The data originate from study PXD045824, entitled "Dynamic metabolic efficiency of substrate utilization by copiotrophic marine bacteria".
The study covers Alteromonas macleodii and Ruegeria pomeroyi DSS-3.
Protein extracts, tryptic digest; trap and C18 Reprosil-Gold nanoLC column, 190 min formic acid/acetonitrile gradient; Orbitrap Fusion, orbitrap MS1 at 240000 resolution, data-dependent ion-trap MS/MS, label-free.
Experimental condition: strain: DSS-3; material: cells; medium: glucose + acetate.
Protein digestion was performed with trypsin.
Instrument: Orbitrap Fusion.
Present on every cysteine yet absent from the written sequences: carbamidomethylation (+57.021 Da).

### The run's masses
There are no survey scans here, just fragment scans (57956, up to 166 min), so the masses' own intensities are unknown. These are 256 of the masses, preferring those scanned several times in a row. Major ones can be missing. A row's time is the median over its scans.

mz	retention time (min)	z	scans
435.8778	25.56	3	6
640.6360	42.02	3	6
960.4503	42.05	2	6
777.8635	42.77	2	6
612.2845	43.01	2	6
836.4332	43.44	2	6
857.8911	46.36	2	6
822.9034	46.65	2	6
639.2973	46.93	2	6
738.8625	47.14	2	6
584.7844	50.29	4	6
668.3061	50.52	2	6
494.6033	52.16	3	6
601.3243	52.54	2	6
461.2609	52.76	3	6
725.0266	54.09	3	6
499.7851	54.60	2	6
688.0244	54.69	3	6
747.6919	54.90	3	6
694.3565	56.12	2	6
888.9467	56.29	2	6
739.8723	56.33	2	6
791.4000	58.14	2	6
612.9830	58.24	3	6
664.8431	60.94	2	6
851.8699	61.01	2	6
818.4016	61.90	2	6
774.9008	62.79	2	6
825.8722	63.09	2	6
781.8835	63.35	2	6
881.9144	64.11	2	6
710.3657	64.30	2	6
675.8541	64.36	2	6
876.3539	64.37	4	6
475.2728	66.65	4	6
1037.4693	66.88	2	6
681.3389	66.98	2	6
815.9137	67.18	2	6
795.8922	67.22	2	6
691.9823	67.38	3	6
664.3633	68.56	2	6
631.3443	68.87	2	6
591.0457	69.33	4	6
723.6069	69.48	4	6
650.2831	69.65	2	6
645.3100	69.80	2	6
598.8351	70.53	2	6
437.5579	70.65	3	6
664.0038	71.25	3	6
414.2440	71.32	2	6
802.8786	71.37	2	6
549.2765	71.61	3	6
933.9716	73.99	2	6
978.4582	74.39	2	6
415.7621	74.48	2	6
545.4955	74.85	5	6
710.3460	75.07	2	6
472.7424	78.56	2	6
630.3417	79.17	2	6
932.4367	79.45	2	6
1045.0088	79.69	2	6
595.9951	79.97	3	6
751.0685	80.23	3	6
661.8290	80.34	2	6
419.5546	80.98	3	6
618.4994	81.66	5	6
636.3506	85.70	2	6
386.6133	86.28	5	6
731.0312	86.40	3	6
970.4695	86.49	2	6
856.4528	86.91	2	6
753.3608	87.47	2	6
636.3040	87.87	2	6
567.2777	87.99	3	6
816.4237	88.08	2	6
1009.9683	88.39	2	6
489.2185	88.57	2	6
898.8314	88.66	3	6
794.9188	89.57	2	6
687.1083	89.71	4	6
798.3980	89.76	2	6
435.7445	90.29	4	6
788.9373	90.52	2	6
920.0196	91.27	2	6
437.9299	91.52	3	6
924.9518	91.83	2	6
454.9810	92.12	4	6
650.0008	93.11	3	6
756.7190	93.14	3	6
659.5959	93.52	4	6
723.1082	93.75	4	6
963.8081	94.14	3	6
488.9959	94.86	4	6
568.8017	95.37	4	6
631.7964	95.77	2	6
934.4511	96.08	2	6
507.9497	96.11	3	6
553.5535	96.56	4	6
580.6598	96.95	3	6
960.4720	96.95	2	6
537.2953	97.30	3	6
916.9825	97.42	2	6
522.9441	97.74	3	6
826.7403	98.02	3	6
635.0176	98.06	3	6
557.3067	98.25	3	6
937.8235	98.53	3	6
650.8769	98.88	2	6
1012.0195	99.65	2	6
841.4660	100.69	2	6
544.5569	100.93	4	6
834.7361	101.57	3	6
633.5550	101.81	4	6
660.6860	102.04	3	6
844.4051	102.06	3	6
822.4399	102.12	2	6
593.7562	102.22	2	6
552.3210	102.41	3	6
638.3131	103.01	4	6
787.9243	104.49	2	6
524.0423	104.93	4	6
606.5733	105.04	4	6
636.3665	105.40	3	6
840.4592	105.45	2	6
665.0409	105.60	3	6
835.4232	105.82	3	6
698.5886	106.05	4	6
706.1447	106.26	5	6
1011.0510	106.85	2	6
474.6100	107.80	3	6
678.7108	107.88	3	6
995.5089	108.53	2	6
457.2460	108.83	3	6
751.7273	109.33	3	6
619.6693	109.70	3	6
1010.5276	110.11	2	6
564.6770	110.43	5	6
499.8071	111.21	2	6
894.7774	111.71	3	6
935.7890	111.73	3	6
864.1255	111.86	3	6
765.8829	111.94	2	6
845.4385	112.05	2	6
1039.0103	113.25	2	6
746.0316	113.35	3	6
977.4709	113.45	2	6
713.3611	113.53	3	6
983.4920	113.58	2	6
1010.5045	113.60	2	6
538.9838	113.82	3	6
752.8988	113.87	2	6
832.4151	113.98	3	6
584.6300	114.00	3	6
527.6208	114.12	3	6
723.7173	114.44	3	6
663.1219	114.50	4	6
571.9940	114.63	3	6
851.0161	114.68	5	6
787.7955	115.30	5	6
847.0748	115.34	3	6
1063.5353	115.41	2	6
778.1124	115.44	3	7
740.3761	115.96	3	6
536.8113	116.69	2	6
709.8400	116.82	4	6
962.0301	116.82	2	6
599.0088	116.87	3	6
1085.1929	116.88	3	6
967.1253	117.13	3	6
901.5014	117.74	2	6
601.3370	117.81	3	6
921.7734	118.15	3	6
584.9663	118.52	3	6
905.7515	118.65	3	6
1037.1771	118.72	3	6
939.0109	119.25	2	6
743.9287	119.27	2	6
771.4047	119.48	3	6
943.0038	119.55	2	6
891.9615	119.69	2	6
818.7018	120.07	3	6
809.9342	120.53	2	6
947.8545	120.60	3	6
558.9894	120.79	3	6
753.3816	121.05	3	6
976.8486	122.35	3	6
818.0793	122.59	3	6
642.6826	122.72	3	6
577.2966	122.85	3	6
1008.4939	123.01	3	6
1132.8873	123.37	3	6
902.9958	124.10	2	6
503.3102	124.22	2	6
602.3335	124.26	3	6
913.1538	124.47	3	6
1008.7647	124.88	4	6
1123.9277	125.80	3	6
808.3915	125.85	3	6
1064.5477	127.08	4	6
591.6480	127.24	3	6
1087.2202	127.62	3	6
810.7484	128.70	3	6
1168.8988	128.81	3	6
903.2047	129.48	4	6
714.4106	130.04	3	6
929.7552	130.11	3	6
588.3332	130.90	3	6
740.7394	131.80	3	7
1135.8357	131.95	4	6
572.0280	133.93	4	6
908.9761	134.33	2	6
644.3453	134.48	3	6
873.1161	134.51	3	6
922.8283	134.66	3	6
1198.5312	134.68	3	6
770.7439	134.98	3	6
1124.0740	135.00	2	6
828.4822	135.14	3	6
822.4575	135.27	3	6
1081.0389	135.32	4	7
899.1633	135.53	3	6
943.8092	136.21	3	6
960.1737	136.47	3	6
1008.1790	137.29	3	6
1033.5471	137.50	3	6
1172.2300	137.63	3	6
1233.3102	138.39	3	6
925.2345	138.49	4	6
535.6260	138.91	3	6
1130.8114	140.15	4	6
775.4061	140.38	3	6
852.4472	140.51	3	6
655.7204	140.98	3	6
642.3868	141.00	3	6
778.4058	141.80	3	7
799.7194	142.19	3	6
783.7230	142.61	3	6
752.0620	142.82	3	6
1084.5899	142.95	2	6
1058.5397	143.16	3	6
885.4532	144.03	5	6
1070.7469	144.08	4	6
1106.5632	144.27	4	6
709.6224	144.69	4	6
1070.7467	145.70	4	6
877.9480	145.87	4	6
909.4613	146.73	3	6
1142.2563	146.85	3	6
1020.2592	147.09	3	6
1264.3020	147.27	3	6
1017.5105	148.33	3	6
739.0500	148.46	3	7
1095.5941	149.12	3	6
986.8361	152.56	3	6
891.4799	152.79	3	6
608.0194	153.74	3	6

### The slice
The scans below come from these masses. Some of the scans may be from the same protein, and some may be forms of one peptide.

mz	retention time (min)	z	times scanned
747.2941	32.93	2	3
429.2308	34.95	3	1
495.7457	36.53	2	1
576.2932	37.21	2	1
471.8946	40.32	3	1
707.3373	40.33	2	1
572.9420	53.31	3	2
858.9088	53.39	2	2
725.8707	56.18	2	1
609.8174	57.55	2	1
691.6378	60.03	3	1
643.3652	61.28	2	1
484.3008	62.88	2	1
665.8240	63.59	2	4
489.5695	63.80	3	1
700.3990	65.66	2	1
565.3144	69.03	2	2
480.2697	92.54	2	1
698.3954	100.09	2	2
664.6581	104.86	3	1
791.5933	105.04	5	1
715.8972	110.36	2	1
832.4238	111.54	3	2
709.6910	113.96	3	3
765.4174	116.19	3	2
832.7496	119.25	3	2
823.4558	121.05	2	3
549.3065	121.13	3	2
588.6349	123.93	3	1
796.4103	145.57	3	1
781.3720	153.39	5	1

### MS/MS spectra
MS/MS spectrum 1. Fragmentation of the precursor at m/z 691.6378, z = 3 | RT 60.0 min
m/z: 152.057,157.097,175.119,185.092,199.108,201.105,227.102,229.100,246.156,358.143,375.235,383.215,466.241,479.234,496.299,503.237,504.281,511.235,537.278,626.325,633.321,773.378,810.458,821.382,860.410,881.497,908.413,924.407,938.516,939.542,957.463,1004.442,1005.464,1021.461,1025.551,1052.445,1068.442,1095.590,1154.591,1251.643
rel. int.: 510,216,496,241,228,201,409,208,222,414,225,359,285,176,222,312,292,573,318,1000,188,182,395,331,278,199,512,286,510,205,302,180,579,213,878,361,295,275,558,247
Peptide candidates: no reliable match
A peptide near this m/z would explain some peaks: MPESGASNLLHAR [z=2] - y1+ 175.119, b2+ 229.100, y2+ 246.156, b3+ 358.143, y3+ 383.215, y4+ 496.299, y7+ 810.458, y8+ 881.497, y9+ 938.516, y10+ 1025.551, y11+ 1154.591, y12+ 1251.643

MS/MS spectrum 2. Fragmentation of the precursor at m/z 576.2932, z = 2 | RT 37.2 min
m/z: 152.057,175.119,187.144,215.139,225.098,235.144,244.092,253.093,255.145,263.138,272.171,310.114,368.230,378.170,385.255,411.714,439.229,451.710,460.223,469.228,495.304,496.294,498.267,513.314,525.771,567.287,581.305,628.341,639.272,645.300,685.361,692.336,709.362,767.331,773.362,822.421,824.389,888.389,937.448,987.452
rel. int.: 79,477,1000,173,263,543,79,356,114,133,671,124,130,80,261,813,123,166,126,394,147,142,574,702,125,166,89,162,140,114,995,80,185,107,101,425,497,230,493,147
Peptide candidates:
1. TLDHGDQPLR 99%
From: Hedgehog/Intein (Hint) domain-containing protein (SPO2161, Q5LRG7)
Peak annotations:
mz,ion
175.119,y1+
187.144,a2+
215.139,b2+
225.098,internal DH-CO
244.092,internal DQ
253.093,internal DH
310.114,internal DHG
368.230,y3-NH3+
385.255,y3+
411.714,y7++
460.223,y8-H2O++
469.228,y8++
495.304,y4-H2O+
513.314,y4+
525.771,y9++
567.287,precursor-H2O++
628.341,y5+
639.272,b6+
685.361,y6+
767.331,b7+
822.421,y7+
937.448,y8+

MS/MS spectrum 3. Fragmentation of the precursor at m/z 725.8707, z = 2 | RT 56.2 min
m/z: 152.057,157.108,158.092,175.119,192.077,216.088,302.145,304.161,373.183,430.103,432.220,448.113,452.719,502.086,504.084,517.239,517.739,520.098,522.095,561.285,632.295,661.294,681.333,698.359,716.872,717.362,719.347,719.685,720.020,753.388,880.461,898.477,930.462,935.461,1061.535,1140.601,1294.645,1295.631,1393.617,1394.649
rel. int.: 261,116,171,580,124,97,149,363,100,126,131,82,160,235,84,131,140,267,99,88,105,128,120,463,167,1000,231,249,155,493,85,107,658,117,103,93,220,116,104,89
Peptide candidates:
1. RGIQQDLSYAGSR 90%
From: Elongation factor 4 (lepA, Q5LUS0)
Peak annotations:
mz,ion
157.108,y1-H2O+
158.092,y1-NH3+
175.119,y1+
302.145,y3-NH3+
373.183,y4-NH3+
681.333,b6-NH3+
698.359,b6+
716.872,precursor-H2O++
717.362,precursor-NH3++
753.388,y7+
880.461,b8-H2O+
898.477,b8+
1061.535,b9+
1294.645,y12+

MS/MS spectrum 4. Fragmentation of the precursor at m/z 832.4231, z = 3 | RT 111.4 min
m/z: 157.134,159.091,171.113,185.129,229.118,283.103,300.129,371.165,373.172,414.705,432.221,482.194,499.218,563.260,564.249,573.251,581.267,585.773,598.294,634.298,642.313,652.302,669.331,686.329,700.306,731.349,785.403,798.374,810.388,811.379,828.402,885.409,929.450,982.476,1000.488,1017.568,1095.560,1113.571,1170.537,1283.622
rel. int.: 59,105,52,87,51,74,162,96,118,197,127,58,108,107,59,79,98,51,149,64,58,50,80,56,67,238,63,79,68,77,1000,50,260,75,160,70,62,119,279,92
Peptide candidates:
1. NGQAQVAESGLDLVLATPPAMGGNGK 99%
From: Organic hydroperoxide resistance protein (ohr, Q5LX35)
Peak annotations:
mz,ion
157.134,internal LA-CO
171.113,internal VA
185.129,internal LA
229.118,internal LD
283.103,b3-NH3+
300.129,b3+
371.165,b4+
373.172,internal SGLD
414.705,y9++
432.221,y5+
482.194,b5-NH3+
563.260,y6+
581.267,b6-NH3+
598.294,b6+
634.298,y7+
652.302,b7-NH3+
669.331,b7+
731.349,y8+
798.374,b8+
811.379,y9-NH3+
828.402,y9+
885.409,b9+
929.450,y10+
982.476,y11-H2O+
1000.488,y11+
1095.560,y12-H2O+
1113.571,y12+
1170.537,b12+
1283.622,b13+

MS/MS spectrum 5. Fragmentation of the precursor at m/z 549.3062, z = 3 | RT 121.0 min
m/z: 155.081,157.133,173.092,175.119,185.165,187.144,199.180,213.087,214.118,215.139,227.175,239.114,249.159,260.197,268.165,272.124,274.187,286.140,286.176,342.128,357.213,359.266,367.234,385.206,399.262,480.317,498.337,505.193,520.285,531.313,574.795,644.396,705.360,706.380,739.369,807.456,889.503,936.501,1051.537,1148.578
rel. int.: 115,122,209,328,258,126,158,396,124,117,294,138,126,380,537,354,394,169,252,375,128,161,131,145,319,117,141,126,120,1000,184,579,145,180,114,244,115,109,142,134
Peptide candidates:
1. ATILVPDEYLGDVLK 99%
From: Elongation factor 4 (lepA, Q5LUS0)
Peak annotations:
mz,ion
155.081,b2-H2O+
173.092,b2+
187.144,internal TI-CO
199.180,internal IL-CO
213.087,internal PD
215.139,internal TI
227.175,internal IL
260.197,y2+
268.165,b3-H2O+
272.124,internal GDV
286.140,internal LGD
286.176,b3+
342.128,internal PDE
359.266,y3+
385.206,internal LGDV
399.262,b4+
480.317,b5-H2O+
505.193,internal PDEY
531.313,y5+
574.795,y10++
644.396,y6+
807.456,y7+
936.501,y8+
1051.537,y9+
1148.578,y10+

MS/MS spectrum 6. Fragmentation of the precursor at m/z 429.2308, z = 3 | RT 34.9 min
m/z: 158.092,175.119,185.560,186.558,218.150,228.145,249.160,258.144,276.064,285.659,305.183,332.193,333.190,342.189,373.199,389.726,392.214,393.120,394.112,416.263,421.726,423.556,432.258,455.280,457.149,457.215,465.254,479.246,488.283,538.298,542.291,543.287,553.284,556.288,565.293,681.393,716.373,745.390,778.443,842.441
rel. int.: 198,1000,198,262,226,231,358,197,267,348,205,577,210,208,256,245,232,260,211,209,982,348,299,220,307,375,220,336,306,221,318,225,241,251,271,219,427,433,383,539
Peptide candidates:
1. RAEGRPMAIER 99%
From: Transcriptional regulator, GntR family (SPO1842, Q5LSC6)
Peak annotations:
mz,ion
158.092,y1-NH3+
175.119,y1+
228.145,b2+
285.659,b5++
423.556,precursor-NH3+++
465.254,y8++
488.283,y4+
553.284,b5-NH3+
556.288,b10++
565.293,y10++
716.373,y6+

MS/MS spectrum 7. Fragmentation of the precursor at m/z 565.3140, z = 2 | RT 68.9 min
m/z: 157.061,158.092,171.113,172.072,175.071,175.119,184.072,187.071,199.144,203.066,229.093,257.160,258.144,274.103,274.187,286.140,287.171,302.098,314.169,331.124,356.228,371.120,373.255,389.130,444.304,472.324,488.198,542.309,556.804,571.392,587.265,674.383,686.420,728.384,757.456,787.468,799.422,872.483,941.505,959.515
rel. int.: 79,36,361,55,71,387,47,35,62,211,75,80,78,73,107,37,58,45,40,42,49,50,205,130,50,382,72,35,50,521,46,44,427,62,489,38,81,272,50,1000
Peptide candidates:
1. GISDADVVVVR 99%
From: YtoQ family protein (SPO3492, Q5LMS0)
Peak annotations:
mz,ion
158.092,y1-NH3+
171.113,b2+
175.071,internal SD-CO
175.119,y1+
187.071,internal DA
199.144,internal VV
203.066,internal SD
257.160,y2-NH3+
258.144,b3+
274.103,internal SDA
274.187,y2+
286.140,internal ADV
302.098,internal DAD
314.169,internal DVV
356.228,y3-NH3+
373.255,y3+
389.130,internal SDAD
472.324,y4+
556.804,precursor-NH3++
571.392,y5+
686.420,y6+
757.456,y7+
872.483,y8+
941.505,y9-H2O+
959.515,y9+

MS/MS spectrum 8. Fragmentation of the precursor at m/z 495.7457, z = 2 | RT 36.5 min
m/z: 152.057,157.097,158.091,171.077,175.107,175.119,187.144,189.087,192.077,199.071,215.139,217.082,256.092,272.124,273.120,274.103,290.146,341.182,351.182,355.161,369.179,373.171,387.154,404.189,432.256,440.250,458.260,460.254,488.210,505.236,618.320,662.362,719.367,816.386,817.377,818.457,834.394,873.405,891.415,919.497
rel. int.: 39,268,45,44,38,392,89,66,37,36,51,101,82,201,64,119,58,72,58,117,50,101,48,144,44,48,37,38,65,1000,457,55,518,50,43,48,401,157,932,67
Peptide candidates:
1. VGDTITNDR 99%
From: Elongation factor 4 (lepA, Q5LUS0)
Peak annotations:
mz,ion
157.097,b2+
158.091,y1-NH3+
175.119,y1+
187.144,internal TI-CO
189.087,internal DT-CO
199.071,internal DT-H2O
215.139,internal TI
217.082,internal DT
256.092,internal GDT-H2O
272.124,b3+
273.120,y2-NH3+
274.103,internal GDT
290.146,y2+
351.182,y6-H2O++
355.161,b4-H2O+
373.171,b4+
404.189,y3+
488.210,y4-NH3+
505.236,y4+
618.320,y5+
719.367,y6+
834.394,y7+
873.405,y8-H2O+
891.415,y8+

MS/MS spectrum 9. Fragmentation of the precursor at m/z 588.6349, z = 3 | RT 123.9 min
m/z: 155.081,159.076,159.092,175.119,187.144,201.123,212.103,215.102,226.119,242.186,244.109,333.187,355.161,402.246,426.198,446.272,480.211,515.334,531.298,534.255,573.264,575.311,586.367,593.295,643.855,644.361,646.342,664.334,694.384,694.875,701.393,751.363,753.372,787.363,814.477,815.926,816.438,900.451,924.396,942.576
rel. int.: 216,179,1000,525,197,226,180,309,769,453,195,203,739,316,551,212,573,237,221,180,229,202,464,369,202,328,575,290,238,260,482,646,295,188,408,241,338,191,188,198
Peptide candidates:
1. VDIPQEAFISALKMDS 90%
From: Elongation factor 4 (lepA, Q5LUS0)
Peak annotations:
mz,ion
215.102,b2+
480.211,y4+
593.295,y5+
664.334,y6+
751.363,y7+
753.372,b7+
900.451,b8+
Likely co-fragmented peptide: MGWTSQEKLDAIVQR [z=3] - y1+ 175.119, y3+ 402.246, y5+ 586.367, y6+ 701.393, y7+ 814.477, y8+ 942.576

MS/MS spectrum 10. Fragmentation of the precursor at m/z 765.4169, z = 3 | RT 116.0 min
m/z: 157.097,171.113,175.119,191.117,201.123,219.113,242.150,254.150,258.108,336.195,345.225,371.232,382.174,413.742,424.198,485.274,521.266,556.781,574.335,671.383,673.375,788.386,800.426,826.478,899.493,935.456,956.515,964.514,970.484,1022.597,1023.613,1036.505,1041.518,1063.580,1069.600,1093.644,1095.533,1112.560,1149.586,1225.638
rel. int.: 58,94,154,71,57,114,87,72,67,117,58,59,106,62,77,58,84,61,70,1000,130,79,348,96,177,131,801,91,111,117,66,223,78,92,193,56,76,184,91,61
Peptide candidates:
1. ISAVNLGAEDAALLGVEPGTAGLR 99%
From: Transcriptional regulator, GntR family (SPO1842, Q5LSC6)
Peak annotations:
mz,ion
157.097,internal GV
171.113,internal AV
175.119,y1+
201.123,b2+
242.150,internal LGA
254.150,b3-H2O+
258.108,internal GAE
336.195,y7++
345.225,y3+
371.232,b4+
485.274,b5+
574.335,y6+
671.383,y7+
800.426,y8+
899.493,y9+
956.515,y10+
970.484,b10+
1041.518,b11+
1069.600,y11+
1095.533,b12-NH3+
1112.560,b12+
1225.638,b13+

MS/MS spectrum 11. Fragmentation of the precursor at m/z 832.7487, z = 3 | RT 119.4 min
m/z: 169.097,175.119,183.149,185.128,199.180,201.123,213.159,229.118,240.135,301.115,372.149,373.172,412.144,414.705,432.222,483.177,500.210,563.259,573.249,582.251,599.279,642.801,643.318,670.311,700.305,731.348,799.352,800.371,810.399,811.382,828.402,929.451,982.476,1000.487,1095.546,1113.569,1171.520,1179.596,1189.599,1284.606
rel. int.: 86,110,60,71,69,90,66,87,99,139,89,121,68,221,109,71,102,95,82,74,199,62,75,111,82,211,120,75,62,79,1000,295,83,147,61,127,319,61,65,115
Compared with scan 4, this peptide measures about 0.98 Da heavier. Recurring here: scan 4's y5+, y6+, y8+, y9+, y9++, y10+, y11+ and y12+. Moved by the same mass: that scan's b4+ to 372.149, b6+ to 599.279, b7+ to 670.311, b8+ to 799.352, b12+ to 1171.520.
Peptide candidates:
1. N[Deamidated]GQAQVAESGLDLVLATPPAMGGNGK 90%
2. NGQ[Deamidated]AQVAESGLDLVLATPPAMGGNGK 5%
Too few site-determining ions to place the modification firmly.
From: Organic hydroperoxide resistance protein (ohr, Q5LX35)
Peak annotations (top candidate):
mz,ion
169.097,internal PA
185.128,internal LA
201.123,internal LD-CO
213.159,internal LV
229.118,internal LD
301.115,b3+
372.149,b4+
373.172,internal SGLD
414.705,y9++
432.222,y5+
483.177,b5-NH3+
500.210,b5+
563.259,y6+
582.251,b6-NH3+
599.279,b6+
670.311,b7+
731.348,y8+
799.352,b8+
811.382,y9-NH3+
828.402,y9+
929.451,y10+
982.476,y11-H2O+
1000.487,y11+
1113.569,y12+
1171.520,b12+
1284.606,b13+

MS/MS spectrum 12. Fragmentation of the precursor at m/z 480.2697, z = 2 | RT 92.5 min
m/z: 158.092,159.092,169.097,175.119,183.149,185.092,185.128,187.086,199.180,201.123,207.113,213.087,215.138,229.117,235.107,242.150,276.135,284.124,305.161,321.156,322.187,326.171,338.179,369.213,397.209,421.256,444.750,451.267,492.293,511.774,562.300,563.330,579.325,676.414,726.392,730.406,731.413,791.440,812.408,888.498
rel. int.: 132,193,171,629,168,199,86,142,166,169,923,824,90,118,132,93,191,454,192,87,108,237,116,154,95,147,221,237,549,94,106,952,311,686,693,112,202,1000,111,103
Peptide candidates:
1. APDLAAVFR 99%
From: Membrane protein, putative (SPO0528, Q5LW15)
Peak annotations:
mz,ion
158.092,y1-NH3+
169.097,b2+
175.119,y1+
185.092,internal PD-CO
185.128,internal LA
201.123,internal DL-CO
213.087,internal PD
229.117,internal DL
242.150,internal AAV
284.124,b3+
305.161,y2-NH3+
322.187,y2+
326.171,internal PDL
369.213,a4+
397.209,b4+
421.256,y3+
444.750,y8++
492.293,y4+
563.330,y5+
676.414,y6+
791.440,y7+
888.498,y8+

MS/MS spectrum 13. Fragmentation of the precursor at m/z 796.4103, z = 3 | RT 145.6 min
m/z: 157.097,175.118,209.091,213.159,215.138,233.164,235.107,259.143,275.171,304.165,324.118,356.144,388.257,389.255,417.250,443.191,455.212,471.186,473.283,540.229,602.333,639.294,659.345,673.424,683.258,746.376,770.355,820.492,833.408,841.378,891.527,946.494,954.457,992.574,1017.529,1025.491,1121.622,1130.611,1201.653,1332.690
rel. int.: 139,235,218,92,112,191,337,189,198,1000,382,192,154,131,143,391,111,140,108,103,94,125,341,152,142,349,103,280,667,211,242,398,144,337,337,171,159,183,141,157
Peptide candidates:
1. GVFIPSPEEVMALALSSGEQVAR 99%
From: Transcriptional regulator, GntR family (SPO1842, Q5LSC6)
Peak annotations:
mz,ion
157.097,b2+
175.118,y1+
304.165,b3+
356.144,internal PEE
389.255,a4+
417.250,b4+
455.212,internal PEEV
473.283,y4+
540.229,internal PSPEE
639.294,internal PSPEEV
659.345,y6+
746.376,y7+
833.408,y8+
946.494,y9+
1017.529,y10+
1130.611,y11+
1201.653,y12+
1332.690,y13+

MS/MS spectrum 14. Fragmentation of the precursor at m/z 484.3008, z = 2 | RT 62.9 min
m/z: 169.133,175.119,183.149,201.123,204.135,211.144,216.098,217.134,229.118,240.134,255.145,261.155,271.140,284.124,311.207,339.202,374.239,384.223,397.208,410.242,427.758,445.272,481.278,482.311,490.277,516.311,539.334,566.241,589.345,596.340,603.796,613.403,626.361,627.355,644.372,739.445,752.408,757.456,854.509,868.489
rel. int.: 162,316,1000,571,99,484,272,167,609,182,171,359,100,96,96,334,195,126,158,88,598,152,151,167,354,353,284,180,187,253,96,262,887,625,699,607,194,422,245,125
Peptide candidates:
1. IPIQAAIGGK 99%
From: Elongation factor 4 (lepA, Q5LUS0)
Peak annotations:
mz,ion
183.149,a2+
204.135,y2+
211.144,b2+
261.155,y3+
271.140,internal QAA
339.202,internal PIQ
374.239,y4+
384.223,internal IQAA
410.242,internal PIQA
427.758,y9++
445.272,y5+
481.278,internal PIQAA
516.311,y6+
644.372,y7+
757.456,y8+
854.509,y9+

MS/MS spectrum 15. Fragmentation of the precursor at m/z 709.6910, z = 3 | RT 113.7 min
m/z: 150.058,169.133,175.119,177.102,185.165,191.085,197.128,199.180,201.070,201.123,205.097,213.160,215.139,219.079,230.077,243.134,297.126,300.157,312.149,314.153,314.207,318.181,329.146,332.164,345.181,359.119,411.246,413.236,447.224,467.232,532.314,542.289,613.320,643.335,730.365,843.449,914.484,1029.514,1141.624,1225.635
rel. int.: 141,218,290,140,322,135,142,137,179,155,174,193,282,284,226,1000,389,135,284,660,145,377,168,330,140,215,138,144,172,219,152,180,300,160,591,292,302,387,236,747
Peptide candidates:
1. MSILVNDEPVDALSTMVHR 99%
From: Elongation factor 4 (lepA, Q5LUS0)
Peak annotations:
mz,ion
169.133,internal PV-CO
175.119,y1+
185.165,internal LV-CO
191.085,a2+
197.128,internal PV
201.070,b2-H2O+
201.123,internal SI
213.160,internal LV
219.079,b2+
230.077,internal ND
300.157,internal DAL
314.153,b3-H2O+
314.207,internal SIL
329.146,internal VND
332.164,b3+
359.119,internal NDE
411.246,y3+
542.289,y4+
613.320,y11++
643.335,y5+
730.365,y6+
843.449,y7+
914.484,y8+
1029.514,y9+
1225.635,y11+

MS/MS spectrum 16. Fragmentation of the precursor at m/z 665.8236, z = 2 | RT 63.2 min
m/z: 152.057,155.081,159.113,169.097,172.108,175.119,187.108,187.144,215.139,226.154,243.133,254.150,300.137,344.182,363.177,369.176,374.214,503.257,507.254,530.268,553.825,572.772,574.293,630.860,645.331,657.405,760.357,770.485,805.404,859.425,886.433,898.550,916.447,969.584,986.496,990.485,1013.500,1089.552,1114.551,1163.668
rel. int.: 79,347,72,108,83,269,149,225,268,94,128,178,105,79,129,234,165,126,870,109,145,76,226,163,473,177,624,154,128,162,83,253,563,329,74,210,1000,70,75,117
Peptide candidates:
1. VSMPGVDAAEAQR 99%
From: Organic hydroperoxide resistance protein (ohr, Q5LX35)
Peak annotations:
mz,ion
155.081,internal PG
159.113,a2+
169.097,b2-H2O+
175.119,y1+
187.108,b2+
254.150,internal PGV
300.137,b3-H2O+
369.176,internal PGVD
374.214,y3+
503.257,y4+
507.254,y10++
572.772,y11++
574.293,y5+
645.331,y6+
760.357,y7+
859.425,y8+
916.447,y9+
1013.500,y10+
Likely co-fragmented peptide: APGHAQLAALGVAR [z=2] - b4+ 363.177, y7+ 657.405, y8+ 770.485, y9+ 898.550, y10+ 969.584, y12+ 1163.668

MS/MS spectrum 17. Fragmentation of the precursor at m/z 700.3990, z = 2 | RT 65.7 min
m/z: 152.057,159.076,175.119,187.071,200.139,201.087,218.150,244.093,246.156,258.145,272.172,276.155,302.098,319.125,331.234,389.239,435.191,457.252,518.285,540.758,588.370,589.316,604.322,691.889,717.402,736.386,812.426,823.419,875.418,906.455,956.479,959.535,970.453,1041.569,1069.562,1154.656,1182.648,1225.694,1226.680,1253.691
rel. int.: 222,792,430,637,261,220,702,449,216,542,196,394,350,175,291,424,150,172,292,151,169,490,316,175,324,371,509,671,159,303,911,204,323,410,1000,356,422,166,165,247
Peptide candidates:
1. RIEQGIDSGLLAK 90%
From: Transcriptional regulator, GntR family (SPO1842, Q5LSC6)
Peak annotations:
mz,ion
200.139,y2-H2O+
218.150,y2+
258.145,internal SGL
331.234,y3+
588.370,y6+
691.889,precursor-NH3++
812.426,b7+
956.479,b9+
1041.569,a10+
1069.562,b10+
1154.656,a11+
1182.648,b11+
1225.694,a12+
1253.691,b12+
Likely co-fragmented peptide: DADQM[Oxidation]SFAEIEK [z=2] - b2+ 187.071, y2+ 276.155, b3+ 302.098, y3+ 389.239, y4+ 518.285, y5+ 589.316, y6+ 736.386, y7+ 823.419, y8+ 970.453

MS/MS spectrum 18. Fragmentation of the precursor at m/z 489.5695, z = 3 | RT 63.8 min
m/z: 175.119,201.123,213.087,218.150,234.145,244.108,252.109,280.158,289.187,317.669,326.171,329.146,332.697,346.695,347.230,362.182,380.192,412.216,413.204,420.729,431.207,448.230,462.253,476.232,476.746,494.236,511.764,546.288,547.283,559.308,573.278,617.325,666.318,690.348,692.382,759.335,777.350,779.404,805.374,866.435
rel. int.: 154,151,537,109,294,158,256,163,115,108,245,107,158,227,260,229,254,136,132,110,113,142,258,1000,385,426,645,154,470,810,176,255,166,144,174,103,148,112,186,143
Peptide candidates:
1. ELHNPADMPDLSK 99%
From: Elongation factor 4 (lepA, Q5LUS0)
Peak annotations:
mz,ion
201.123,internal LS
213.087,internal PD
234.145,y2+
252.109,internal HN
280.158,y5++
326.171,internal PDL
347.230,y3+
362.182,b3-H2O+
380.192,b3+
413.204,internal PDLS
462.253,y4+
494.236,b4+
559.308,y5+
573.278,b5-H2O+
690.348,y6+
759.335,b7-H2O+
777.350,b7+
805.374,y7+
Likely co-fragmented peptide: LRPSTHMQAAMLAEQAAK [z=4] - y2+ 218.150, y3+ 289.187, y5+ 546.288, y6+ 617.325, b6+ 692.382

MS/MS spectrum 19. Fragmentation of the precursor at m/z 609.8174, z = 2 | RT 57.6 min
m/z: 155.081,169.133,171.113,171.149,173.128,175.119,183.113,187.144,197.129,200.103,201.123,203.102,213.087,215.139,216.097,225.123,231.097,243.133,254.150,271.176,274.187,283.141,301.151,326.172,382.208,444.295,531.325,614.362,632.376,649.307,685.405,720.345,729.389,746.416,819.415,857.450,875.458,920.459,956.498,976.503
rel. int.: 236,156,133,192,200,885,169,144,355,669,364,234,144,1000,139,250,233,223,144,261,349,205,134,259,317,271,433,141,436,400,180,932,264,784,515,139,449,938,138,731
Peptide candidates:
1. AGAVTVATNMAGR 98%
From: Protein translocase subunit SecA 2 (secA2, Q5LPY3)
Peak annotations:
mz,ion
175.119,y1+
200.103,b3+
382.208,b5-H2O+
649.307,y6+
720.345,y7+
819.415,y8+
920.459,y9+
Likely co-fragmented peptide: ELTENTSGLVR [z=2] - b2+ 243.133, y2+ 274.187, y4+ 444.295, y5+ 531.325, y6+ 632.376, y7+ 746.416, y8+ 875.458, y9+ 976.503

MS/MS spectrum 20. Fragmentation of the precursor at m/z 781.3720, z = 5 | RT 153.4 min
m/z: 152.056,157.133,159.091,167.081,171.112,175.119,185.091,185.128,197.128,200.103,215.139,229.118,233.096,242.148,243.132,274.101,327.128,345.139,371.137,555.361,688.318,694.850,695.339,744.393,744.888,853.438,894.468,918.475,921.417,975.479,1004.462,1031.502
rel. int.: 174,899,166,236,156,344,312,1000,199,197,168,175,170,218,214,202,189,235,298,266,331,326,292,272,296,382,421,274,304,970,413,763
Peptide candidates: none found

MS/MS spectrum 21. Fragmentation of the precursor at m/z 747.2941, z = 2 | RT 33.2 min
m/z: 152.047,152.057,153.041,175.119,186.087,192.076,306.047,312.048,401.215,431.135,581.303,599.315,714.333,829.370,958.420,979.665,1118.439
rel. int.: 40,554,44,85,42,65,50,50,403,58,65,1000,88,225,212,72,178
Peptide candidates:
1. SGSGSCEDDPTPER 99%
From: N-acetylmuramoyl-L-alanine amidase (SPO2967, Q5LP82)
Peak annotations:
mz,ion
175.119,y1+
401.215,y3+
581.303,y5-H2O+
599.315,y5+
829.370,y7+
958.420,y8+
1118.439,y9+

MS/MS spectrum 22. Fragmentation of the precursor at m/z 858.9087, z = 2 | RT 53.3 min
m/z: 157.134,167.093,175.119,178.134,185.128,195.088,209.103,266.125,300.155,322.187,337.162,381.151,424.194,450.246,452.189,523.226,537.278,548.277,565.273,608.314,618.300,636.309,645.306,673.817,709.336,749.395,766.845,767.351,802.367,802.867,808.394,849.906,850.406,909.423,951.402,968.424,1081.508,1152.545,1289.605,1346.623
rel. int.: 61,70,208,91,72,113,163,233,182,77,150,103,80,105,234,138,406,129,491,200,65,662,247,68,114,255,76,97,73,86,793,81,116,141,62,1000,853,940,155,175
Peptide candidates:
1. IADAGHAICPYSNATR 99%
From: Organic hydroperoxide resistance protein (ohr, Q5LX35)
Peak annotations:
mz,ion
157.134,a2+
167.093,internal GH-CO
175.119,y1+
185.128,b2+
195.088,internal GH
209.103,internal HA
266.125,internal AGH
300.155,b3+
322.187,internal HAI
337.162,internal AGHA
381.151,internal DAGH
537.278,a6+
548.277,y5+
565.273,b6+
608.314,a7+
618.300,b7-H2O+
636.309,b7+
645.306,y11++
673.817,y12++
709.336,y13++
749.395,b8+
766.845,y14++
767.351,y14++ M+1
802.367,y15++
802.867,y15++ M+1
808.394,y7+
849.906,precursor-H2O++
850.406,precursor-H2O++ M+1
909.423,b9+
951.402,y8-NH3+
968.424,y8+
1081.508,y9+
1152.545,y10+
1289.605,y11+
1346.623,y12+

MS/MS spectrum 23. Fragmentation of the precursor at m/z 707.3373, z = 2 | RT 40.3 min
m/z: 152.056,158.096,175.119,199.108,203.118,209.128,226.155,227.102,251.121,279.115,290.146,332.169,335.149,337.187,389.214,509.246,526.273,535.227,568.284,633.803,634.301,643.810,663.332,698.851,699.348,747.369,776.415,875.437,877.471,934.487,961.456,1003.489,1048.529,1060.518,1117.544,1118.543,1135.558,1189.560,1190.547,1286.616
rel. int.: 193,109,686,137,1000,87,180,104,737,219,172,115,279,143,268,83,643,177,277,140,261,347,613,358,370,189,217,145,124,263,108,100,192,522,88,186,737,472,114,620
Peptide candidates:
1. FMSNGTLHHVDR 99%
From: Elongation factor 4 (lepA, Q5LUS0)
Peak annotations:
mz,ion
175.119,y1+
251.121,a2+
279.115,b2+
290.146,y2+
389.214,y3+
509.246,y4-NH3+
526.273,y4+
568.284,y10++
633.803,y11++
663.332,y5+
776.415,y6+
877.471,y7+
934.487,y8+
1048.529,y9+
1117.544,y10-H2O+
1118.543,y10-NH3+
1135.558,y10+
Likely co-fragmented peptide: KPEGGAQIVAECR [z=2] - b2+ 226.155, y2+ 335.149, y4+ 535.227, y5+ 634.301, y7+ 875.437, y10+ 1060.518, y11+ 1189.560, y12+ 1286.616

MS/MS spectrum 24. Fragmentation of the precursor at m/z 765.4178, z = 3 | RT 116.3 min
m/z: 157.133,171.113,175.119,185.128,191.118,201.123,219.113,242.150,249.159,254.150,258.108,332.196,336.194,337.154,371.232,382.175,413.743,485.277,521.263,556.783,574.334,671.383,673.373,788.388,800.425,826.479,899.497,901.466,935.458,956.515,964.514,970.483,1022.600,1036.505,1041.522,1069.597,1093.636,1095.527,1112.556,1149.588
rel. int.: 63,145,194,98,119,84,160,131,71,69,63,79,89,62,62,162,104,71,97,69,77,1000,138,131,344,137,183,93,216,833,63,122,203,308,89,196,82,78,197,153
Same precursor as scan 10 and at about the same time. Shared peaks include scan 10's y1+, y6+, y7+, y7++, y8+, y9+, y10+ and y11+.
Peptide candidates:
1. ISAVNLGAEDAALLGVEPGTAGLR 99%
From: Transcriptional regulator, GntR family (SPO1842, Q5LSC6)
Peak annotations:
mz,ion
157.133,internal AL-CO
171.113,internal AV
175.119,y1+
185.128,internal AL
201.123,b2+
242.150,internal LGA
254.150,b3-H2O+
258.108,internal GAE
336.194,y7++
371.232,b4+
574.334,y6+
671.383,y7+
800.425,y8+
899.497,y9+
956.515,y10+
970.483,b10+
1041.522,b11+
1069.597,y11+
1095.527,b12-NH3+
1112.556,b12+

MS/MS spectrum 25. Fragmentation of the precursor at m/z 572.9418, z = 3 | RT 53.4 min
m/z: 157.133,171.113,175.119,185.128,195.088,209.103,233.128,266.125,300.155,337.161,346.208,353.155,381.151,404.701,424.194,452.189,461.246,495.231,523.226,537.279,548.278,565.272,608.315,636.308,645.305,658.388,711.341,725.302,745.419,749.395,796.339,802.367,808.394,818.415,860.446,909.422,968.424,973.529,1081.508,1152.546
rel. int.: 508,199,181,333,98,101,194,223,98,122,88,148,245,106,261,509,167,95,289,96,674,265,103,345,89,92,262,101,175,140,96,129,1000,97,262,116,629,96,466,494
Same neutral mass as scan 22, in a different charge state and at about the same time. Recurring here: scan 22's y1+, y5+, y7+, y8+, y9+, y10+, y11++ and y15++.
Peptide candidates:
1. IADAGHAICPYSNATR 99%
From: Organic hydroperoxide resistance protein (ohr, Q5LX35)
Peak annotations:
mz,ion
157.133,a2+
175.119,y1+
185.128,b2+
195.088,internal GH
209.103,internal HA
266.125,internal AGH
300.155,b3+
337.161,internal AGHA
381.151,internal DAGH
404.701,y7++
461.246,y4+
537.279,a6+
548.278,y5+
565.272,b6+
608.315,a7+
636.308,b7+
645.305,y11++
711.341,y6+
749.395,b8+
802.367,y15++
808.394,y7+
909.422,b9+
968.424,y8+
1081.508,y9+
1152.546,y10+
Likely co-fragmented peptide: VAIDSGAAIQAK [z=2] - b2+ 171.113, y3+ 346.208, y7+ 658.388, y8+ 745.419, y9+ 860.446, y10+ 973.529

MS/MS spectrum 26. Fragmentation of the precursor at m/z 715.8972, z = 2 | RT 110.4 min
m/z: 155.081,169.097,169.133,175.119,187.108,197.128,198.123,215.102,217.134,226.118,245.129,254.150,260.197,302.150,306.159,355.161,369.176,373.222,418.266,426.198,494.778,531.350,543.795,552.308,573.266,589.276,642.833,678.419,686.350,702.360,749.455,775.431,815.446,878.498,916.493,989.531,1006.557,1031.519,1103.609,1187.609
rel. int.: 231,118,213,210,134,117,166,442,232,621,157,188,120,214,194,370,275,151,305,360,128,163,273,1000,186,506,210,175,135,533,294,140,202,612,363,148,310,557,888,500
Compared with scan 9, the neutral mass is about 333.10 Da lighter. Shared peaks include scan 9's b2+. Moved by the same mass: scan 9's y5+ to 260.197 (y2+ here), y7+ to 418.266 (y4+ here).
Peptide candidates:
1. VDIPQEAFISALK 99%
From: Elongation factor 4 (lepA, Q5LUS0)
Peak annotations:
mz,ion
187.108,a2+
198.123,internal PQ-CO
215.102,b2+
226.118,internal PQ
260.197,y2+
355.161,internal PQE
418.266,y4+
426.198,internal PQEA
494.778,y9-H2O++
531.350,y5+
543.795,y10-NH3++
552.308,y10++
573.266,internal PQEAF
678.419,y6+
686.350,internal PQEAFI
749.455,y7+
878.498,y8+
989.531,y9-NH3+
1006.557,y9+
1103.609,y10+
Likely co-fragmented peptide: FPGVDTILGPEMR [z=2] - y1+ 175.119, b2+ 245.129, b3+ 302.150, y2+ 306.159, y5+ 589.276, y6+ 702.360, y7+ 815.446, y8+ 916.493, y9+ 1031.519, y11+ 1187.609

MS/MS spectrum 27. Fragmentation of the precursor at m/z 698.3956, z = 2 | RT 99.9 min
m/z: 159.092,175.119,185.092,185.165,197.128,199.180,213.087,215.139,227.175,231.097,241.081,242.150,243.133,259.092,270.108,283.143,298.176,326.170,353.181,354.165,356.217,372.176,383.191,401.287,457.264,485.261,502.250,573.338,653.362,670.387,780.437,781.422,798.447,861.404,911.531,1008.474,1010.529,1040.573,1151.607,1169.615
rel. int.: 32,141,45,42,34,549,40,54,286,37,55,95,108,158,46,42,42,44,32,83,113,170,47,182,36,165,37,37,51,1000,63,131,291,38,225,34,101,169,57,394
Peptide candidates:
1. LIEELQPGDLIR 99%
From: Hedgehog/Intein (Hint) domain-containing protein (SPO2161, Q5LRG7)
Peak annotations:
mz,ion
175.119,y1+
199.180,a2+
215.139,internal IE-CO
227.175,b2+
231.097,internal EE-CO
241.081,internal EE-H2O
242.150,internal LQ
243.133,internal IE
259.092,internal EE
270.108,internal PGD
354.165,internal IEE-H2O
356.217,b3+
372.176,internal IEE
383.191,internal PGDL
401.287,y3+
457.264,a4+
485.261,b4+
573.338,y5+
653.362,y6-NH3+
670.387,y6+
780.437,y7-H2O+
781.422,y7-NH3+
798.447,y7+
911.531,y8+
1040.573,y9+
1151.607,y10-H2O+
1169.615,y10+

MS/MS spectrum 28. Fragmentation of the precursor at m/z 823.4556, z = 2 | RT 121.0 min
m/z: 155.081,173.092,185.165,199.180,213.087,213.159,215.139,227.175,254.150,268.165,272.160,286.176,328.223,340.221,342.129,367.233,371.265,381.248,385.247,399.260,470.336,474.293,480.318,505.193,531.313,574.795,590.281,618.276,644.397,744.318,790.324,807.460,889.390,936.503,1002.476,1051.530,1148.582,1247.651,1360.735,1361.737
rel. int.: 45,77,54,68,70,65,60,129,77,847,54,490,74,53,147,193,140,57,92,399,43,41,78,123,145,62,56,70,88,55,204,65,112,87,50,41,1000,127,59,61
Same neutral mass as scan 5, in a different charge state and at about the same time. Recurring here: that scan's b4+, y5+, y6+, y7+, y8+, y9+, y10+ and y10++.
Peptide candidates:
1. ATILVPDEYLGDVLK 99%
From: Elongation factor 4 (lepA, Q5LUS0)
Peak annotations:
mz,ion
155.081,b2-H2O+
173.092,b2+
185.165,internal LV-CO
199.180,internal IL-CO
213.087,internal PD
213.159,internal LV
215.139,internal TI
227.175,internal IL
268.165,b3-H2O+
286.176,b3+
328.223,internal TIL
342.129,internal PDE
371.265,a4+
381.248,b4-H2O+
399.260,b4+
474.293,y4+
480.318,b5-H2O+
505.193,internal PDEY
531.313,y5+
574.795,y10++
618.276,internal PDEYL
644.397,y6+
807.460,y7+
936.503,y8+
1051.530,y9+
1148.582,y10+
1247.651,y11+
1360.735,y12+
1361.737,y12+ M+1

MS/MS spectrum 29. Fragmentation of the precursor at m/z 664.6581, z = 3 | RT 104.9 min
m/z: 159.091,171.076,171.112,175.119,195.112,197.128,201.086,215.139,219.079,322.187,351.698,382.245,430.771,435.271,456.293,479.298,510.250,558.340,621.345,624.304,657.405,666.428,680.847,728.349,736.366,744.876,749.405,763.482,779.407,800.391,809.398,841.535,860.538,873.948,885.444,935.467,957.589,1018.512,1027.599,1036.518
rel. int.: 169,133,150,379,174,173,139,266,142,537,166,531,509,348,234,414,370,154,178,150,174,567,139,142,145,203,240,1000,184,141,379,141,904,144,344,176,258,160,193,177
Peptide candidates:
1. DMKEQLLDAMDIERER 90%
From: Elongation factor 4 (lepA, Q5LUS0)
Peak annotations:
mz,ion
175.119,y1+
219.079,a2+
351.698,y5++
510.250,y8++
624.304,y10++
680.847,y11++
736.366,y12-NH3++
744.876,y12++
800.391,y6-NH3+
809.398,y13++
Likely co-fragmented peptide: ALHLWQADTPPPPLPLAR [z=3] - b3+ 322.187, b4+ 435.271, y4+ 456.293, y6+ 666.428, b6+ 749.405, y7+ 763.482, y8+ 860.538, b8+ 935.467, y9+ 957.589, b9+ 1036.518

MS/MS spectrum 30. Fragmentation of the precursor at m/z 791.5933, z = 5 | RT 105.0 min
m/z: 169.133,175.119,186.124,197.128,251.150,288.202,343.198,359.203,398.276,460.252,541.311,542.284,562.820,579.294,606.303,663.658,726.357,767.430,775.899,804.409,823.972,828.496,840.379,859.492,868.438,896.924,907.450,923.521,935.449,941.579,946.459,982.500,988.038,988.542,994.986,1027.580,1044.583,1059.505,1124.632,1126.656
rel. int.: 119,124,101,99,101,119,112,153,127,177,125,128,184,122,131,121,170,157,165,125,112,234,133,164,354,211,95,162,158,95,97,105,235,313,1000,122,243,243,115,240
Peptide candidates: no reliable match

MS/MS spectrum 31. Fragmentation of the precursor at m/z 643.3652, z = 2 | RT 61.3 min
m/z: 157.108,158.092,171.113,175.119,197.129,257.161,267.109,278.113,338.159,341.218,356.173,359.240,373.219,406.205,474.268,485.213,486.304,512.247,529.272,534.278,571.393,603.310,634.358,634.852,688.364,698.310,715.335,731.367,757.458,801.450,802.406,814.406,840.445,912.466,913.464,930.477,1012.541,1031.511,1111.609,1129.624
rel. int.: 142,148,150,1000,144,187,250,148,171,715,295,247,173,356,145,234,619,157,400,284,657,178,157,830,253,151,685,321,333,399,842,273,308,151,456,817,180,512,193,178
Relative to scan 7, the neutral mass is about 156.10 Da heavier. Recurring here: that scan's y1+, y5+ and y7+.
Peptide candidates:
1. RGISDADVVVVR 99%
From: YtoQ family protein (SPO3492, Q5LMS0)
Peak annotations:
mz,ion
157.108,y1-H2O+
158.092,y1-NH3+
171.113,internal GI
175.119,y1+
257.161,y2-NH3+
512.247,b5-NH3+
529.272,b5+
571.393,y5+
634.358,precursor-H2O++
634.852,precursor-NH3++
698.310,b7-NH3+
715.335,b7+
757.458,y7+
814.406,b8+
1012.541,b10+
1111.609,b11+
1129.624,y11+
Likely co-fragmented peptide: AFHEISDIPTR [z=2] - b3+ 356.173, y3+ 373.219, b4+ 485.213, y4+ 486.304, y6+ 688.364, y7+ 801.450

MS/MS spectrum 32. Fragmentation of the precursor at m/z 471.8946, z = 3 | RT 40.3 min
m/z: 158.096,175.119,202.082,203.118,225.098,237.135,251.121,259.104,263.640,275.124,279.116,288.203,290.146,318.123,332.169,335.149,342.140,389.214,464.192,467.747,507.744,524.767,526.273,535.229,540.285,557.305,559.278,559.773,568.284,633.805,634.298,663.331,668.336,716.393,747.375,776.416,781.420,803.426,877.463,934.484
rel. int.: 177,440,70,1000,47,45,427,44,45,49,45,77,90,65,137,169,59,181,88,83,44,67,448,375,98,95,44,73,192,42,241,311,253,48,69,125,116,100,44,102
The same neutral mass as scan 23, in a different charge state and at about the same time. Shared peaks include that scan's y3+, y4+, y5+, y6+, y7+, y8+, y10++ and y11++.
Peptide candidates:
1. FMSNGTLHHVDR 99%
From: Elongation factor 4 (lepA, Q5LUS0)
Peak annotations:
mz,ion
175.119,y1+
202.082,internal SN
237.135,internal HV
251.121,a2+
259.104,internal SNG
263.640,y4++
275.124,internal HH
279.116,b2+
290.146,y2+
332.169,y5++
389.214,y3+
467.747,y8++
524.767,y9++
526.273,y4+
559.278,y10-H2O++
559.773,y10-NH3++
568.284,y10++
633.805,y11++
663.331,y5+
776.416,y6+
877.463,y7+
934.484,y8+

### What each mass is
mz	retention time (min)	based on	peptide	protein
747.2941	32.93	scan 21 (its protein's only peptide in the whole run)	SGSGSCEDDPTPER	N-acetylmuramoyl-L-alanine amidase (Q5LP82) (rests on one peptide)
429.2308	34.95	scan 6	RAEGRPMAIER	Transcriptional regulator, GntR family (Q5LSC6)
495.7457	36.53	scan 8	VGDTITNDR	lepA
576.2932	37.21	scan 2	TLDHGDQPLR	Hedgehog/Intein (Hint) domain-containing protein (Q5LRG7)
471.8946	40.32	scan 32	FMSNGTLHHVDR	lepA
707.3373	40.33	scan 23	FMSNGTLHHVDR	lepA
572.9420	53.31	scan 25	IADAGHAICPYSNATR	ohr
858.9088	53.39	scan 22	IADAGHAICPYSNATR	ohr
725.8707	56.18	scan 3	RGIQQDLSYAGSR	lepA
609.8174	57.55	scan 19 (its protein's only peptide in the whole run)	AGAVTVATNMAGR	secA2 (rests on one peptide)
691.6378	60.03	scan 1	not assigned	-
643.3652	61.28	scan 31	RGISDADVVVVR	YtoQ family protein (Q5LMS0)
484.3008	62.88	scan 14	IPIQAAIGGK	lepA
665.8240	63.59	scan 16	VSMPGVDAAEAQR	ohr
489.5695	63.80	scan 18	ELHNPADMPDLSK	lepA
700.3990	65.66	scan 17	RIEQGIDSGLLAK	Transcriptional regulator, GntR family (Q5LSC6)
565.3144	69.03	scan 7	GISDADVVVVR	YtoQ family protein (Q5LMS0)
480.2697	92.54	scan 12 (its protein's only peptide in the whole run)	APDLAAVFR	Membrane protein, putative (Q5LW15) (rests on one peptide)
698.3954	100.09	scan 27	LIEELQPGDLIR	Hedgehog/Intein (Hint) domain-containing protein (Q5LRG7)
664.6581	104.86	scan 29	DMKEQLLDAMDIERER	lepA
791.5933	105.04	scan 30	not assigned	-
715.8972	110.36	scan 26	VDIPQEAFISALK	lepA
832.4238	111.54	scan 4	NGQAQVAESGLDLVLATPPAMGGNGK	ohr
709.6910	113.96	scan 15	MSILVNDEPVDALSTMVHR	lepA
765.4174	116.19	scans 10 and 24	ISAVNLGAEDAALLGVEPGTAGLR	Transcriptional regulator, GntR family (Q5LSC6)
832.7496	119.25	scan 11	N[Deamidated]GQAQVAESGLDLVLATPPAMGGNGK (site uncertain)	ohr
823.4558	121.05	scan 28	ATILVPDEYLGDVLK	lepA
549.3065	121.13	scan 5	ATILVPDEYLGDVLK	lepA
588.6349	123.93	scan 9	VDIPQEAFISALKMDS	lepA
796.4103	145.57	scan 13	GVFIPSPEEVMALALSSGEQVAR	Transcriptional regulator, GntR family (Q5LSC6)
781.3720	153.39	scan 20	not assigned	-

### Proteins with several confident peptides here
- Scans 2 and 27: 2 peptides of Hedgehog/Intein (Hint) domain-containing protein (SPO2161, Q5LRG7). These scans cover residues 177-198 of its 346 residues.
- Scans 3, 5, 8, 9, 14, 15, 18, 23, 26, 28, 29 and 32: 10 peptides of Elongation factor 4 (lepA, Q5LUS0). These scans cover residues 38-53, 228-239, 273-281, 386-398, 409-423, 429-441, 486-504, 529-538 and 584-599 of its 599 residues.
- Scans 4, 11, 16, 22 and 25: 3 peptides of Organic hydroperoxide resistance protein (ohr, Q5LX35). These scans cover residues 22-47 and 108-136 of its 146 residues.
- Scans 6, 10, 13, 17 and 24: 4 peptides of Transcriptional regulator, GntR family (SPO1842, Q5LSC6). These scans cover residues 33-45, 125-147, 153-163 and 199-222 of its 258 residues.
- Scans 7 and 31: 2 peptides of YtoQ family protein (SPO3492, Q5LMS0). These scans cover residues 90-101 of its 168 residues.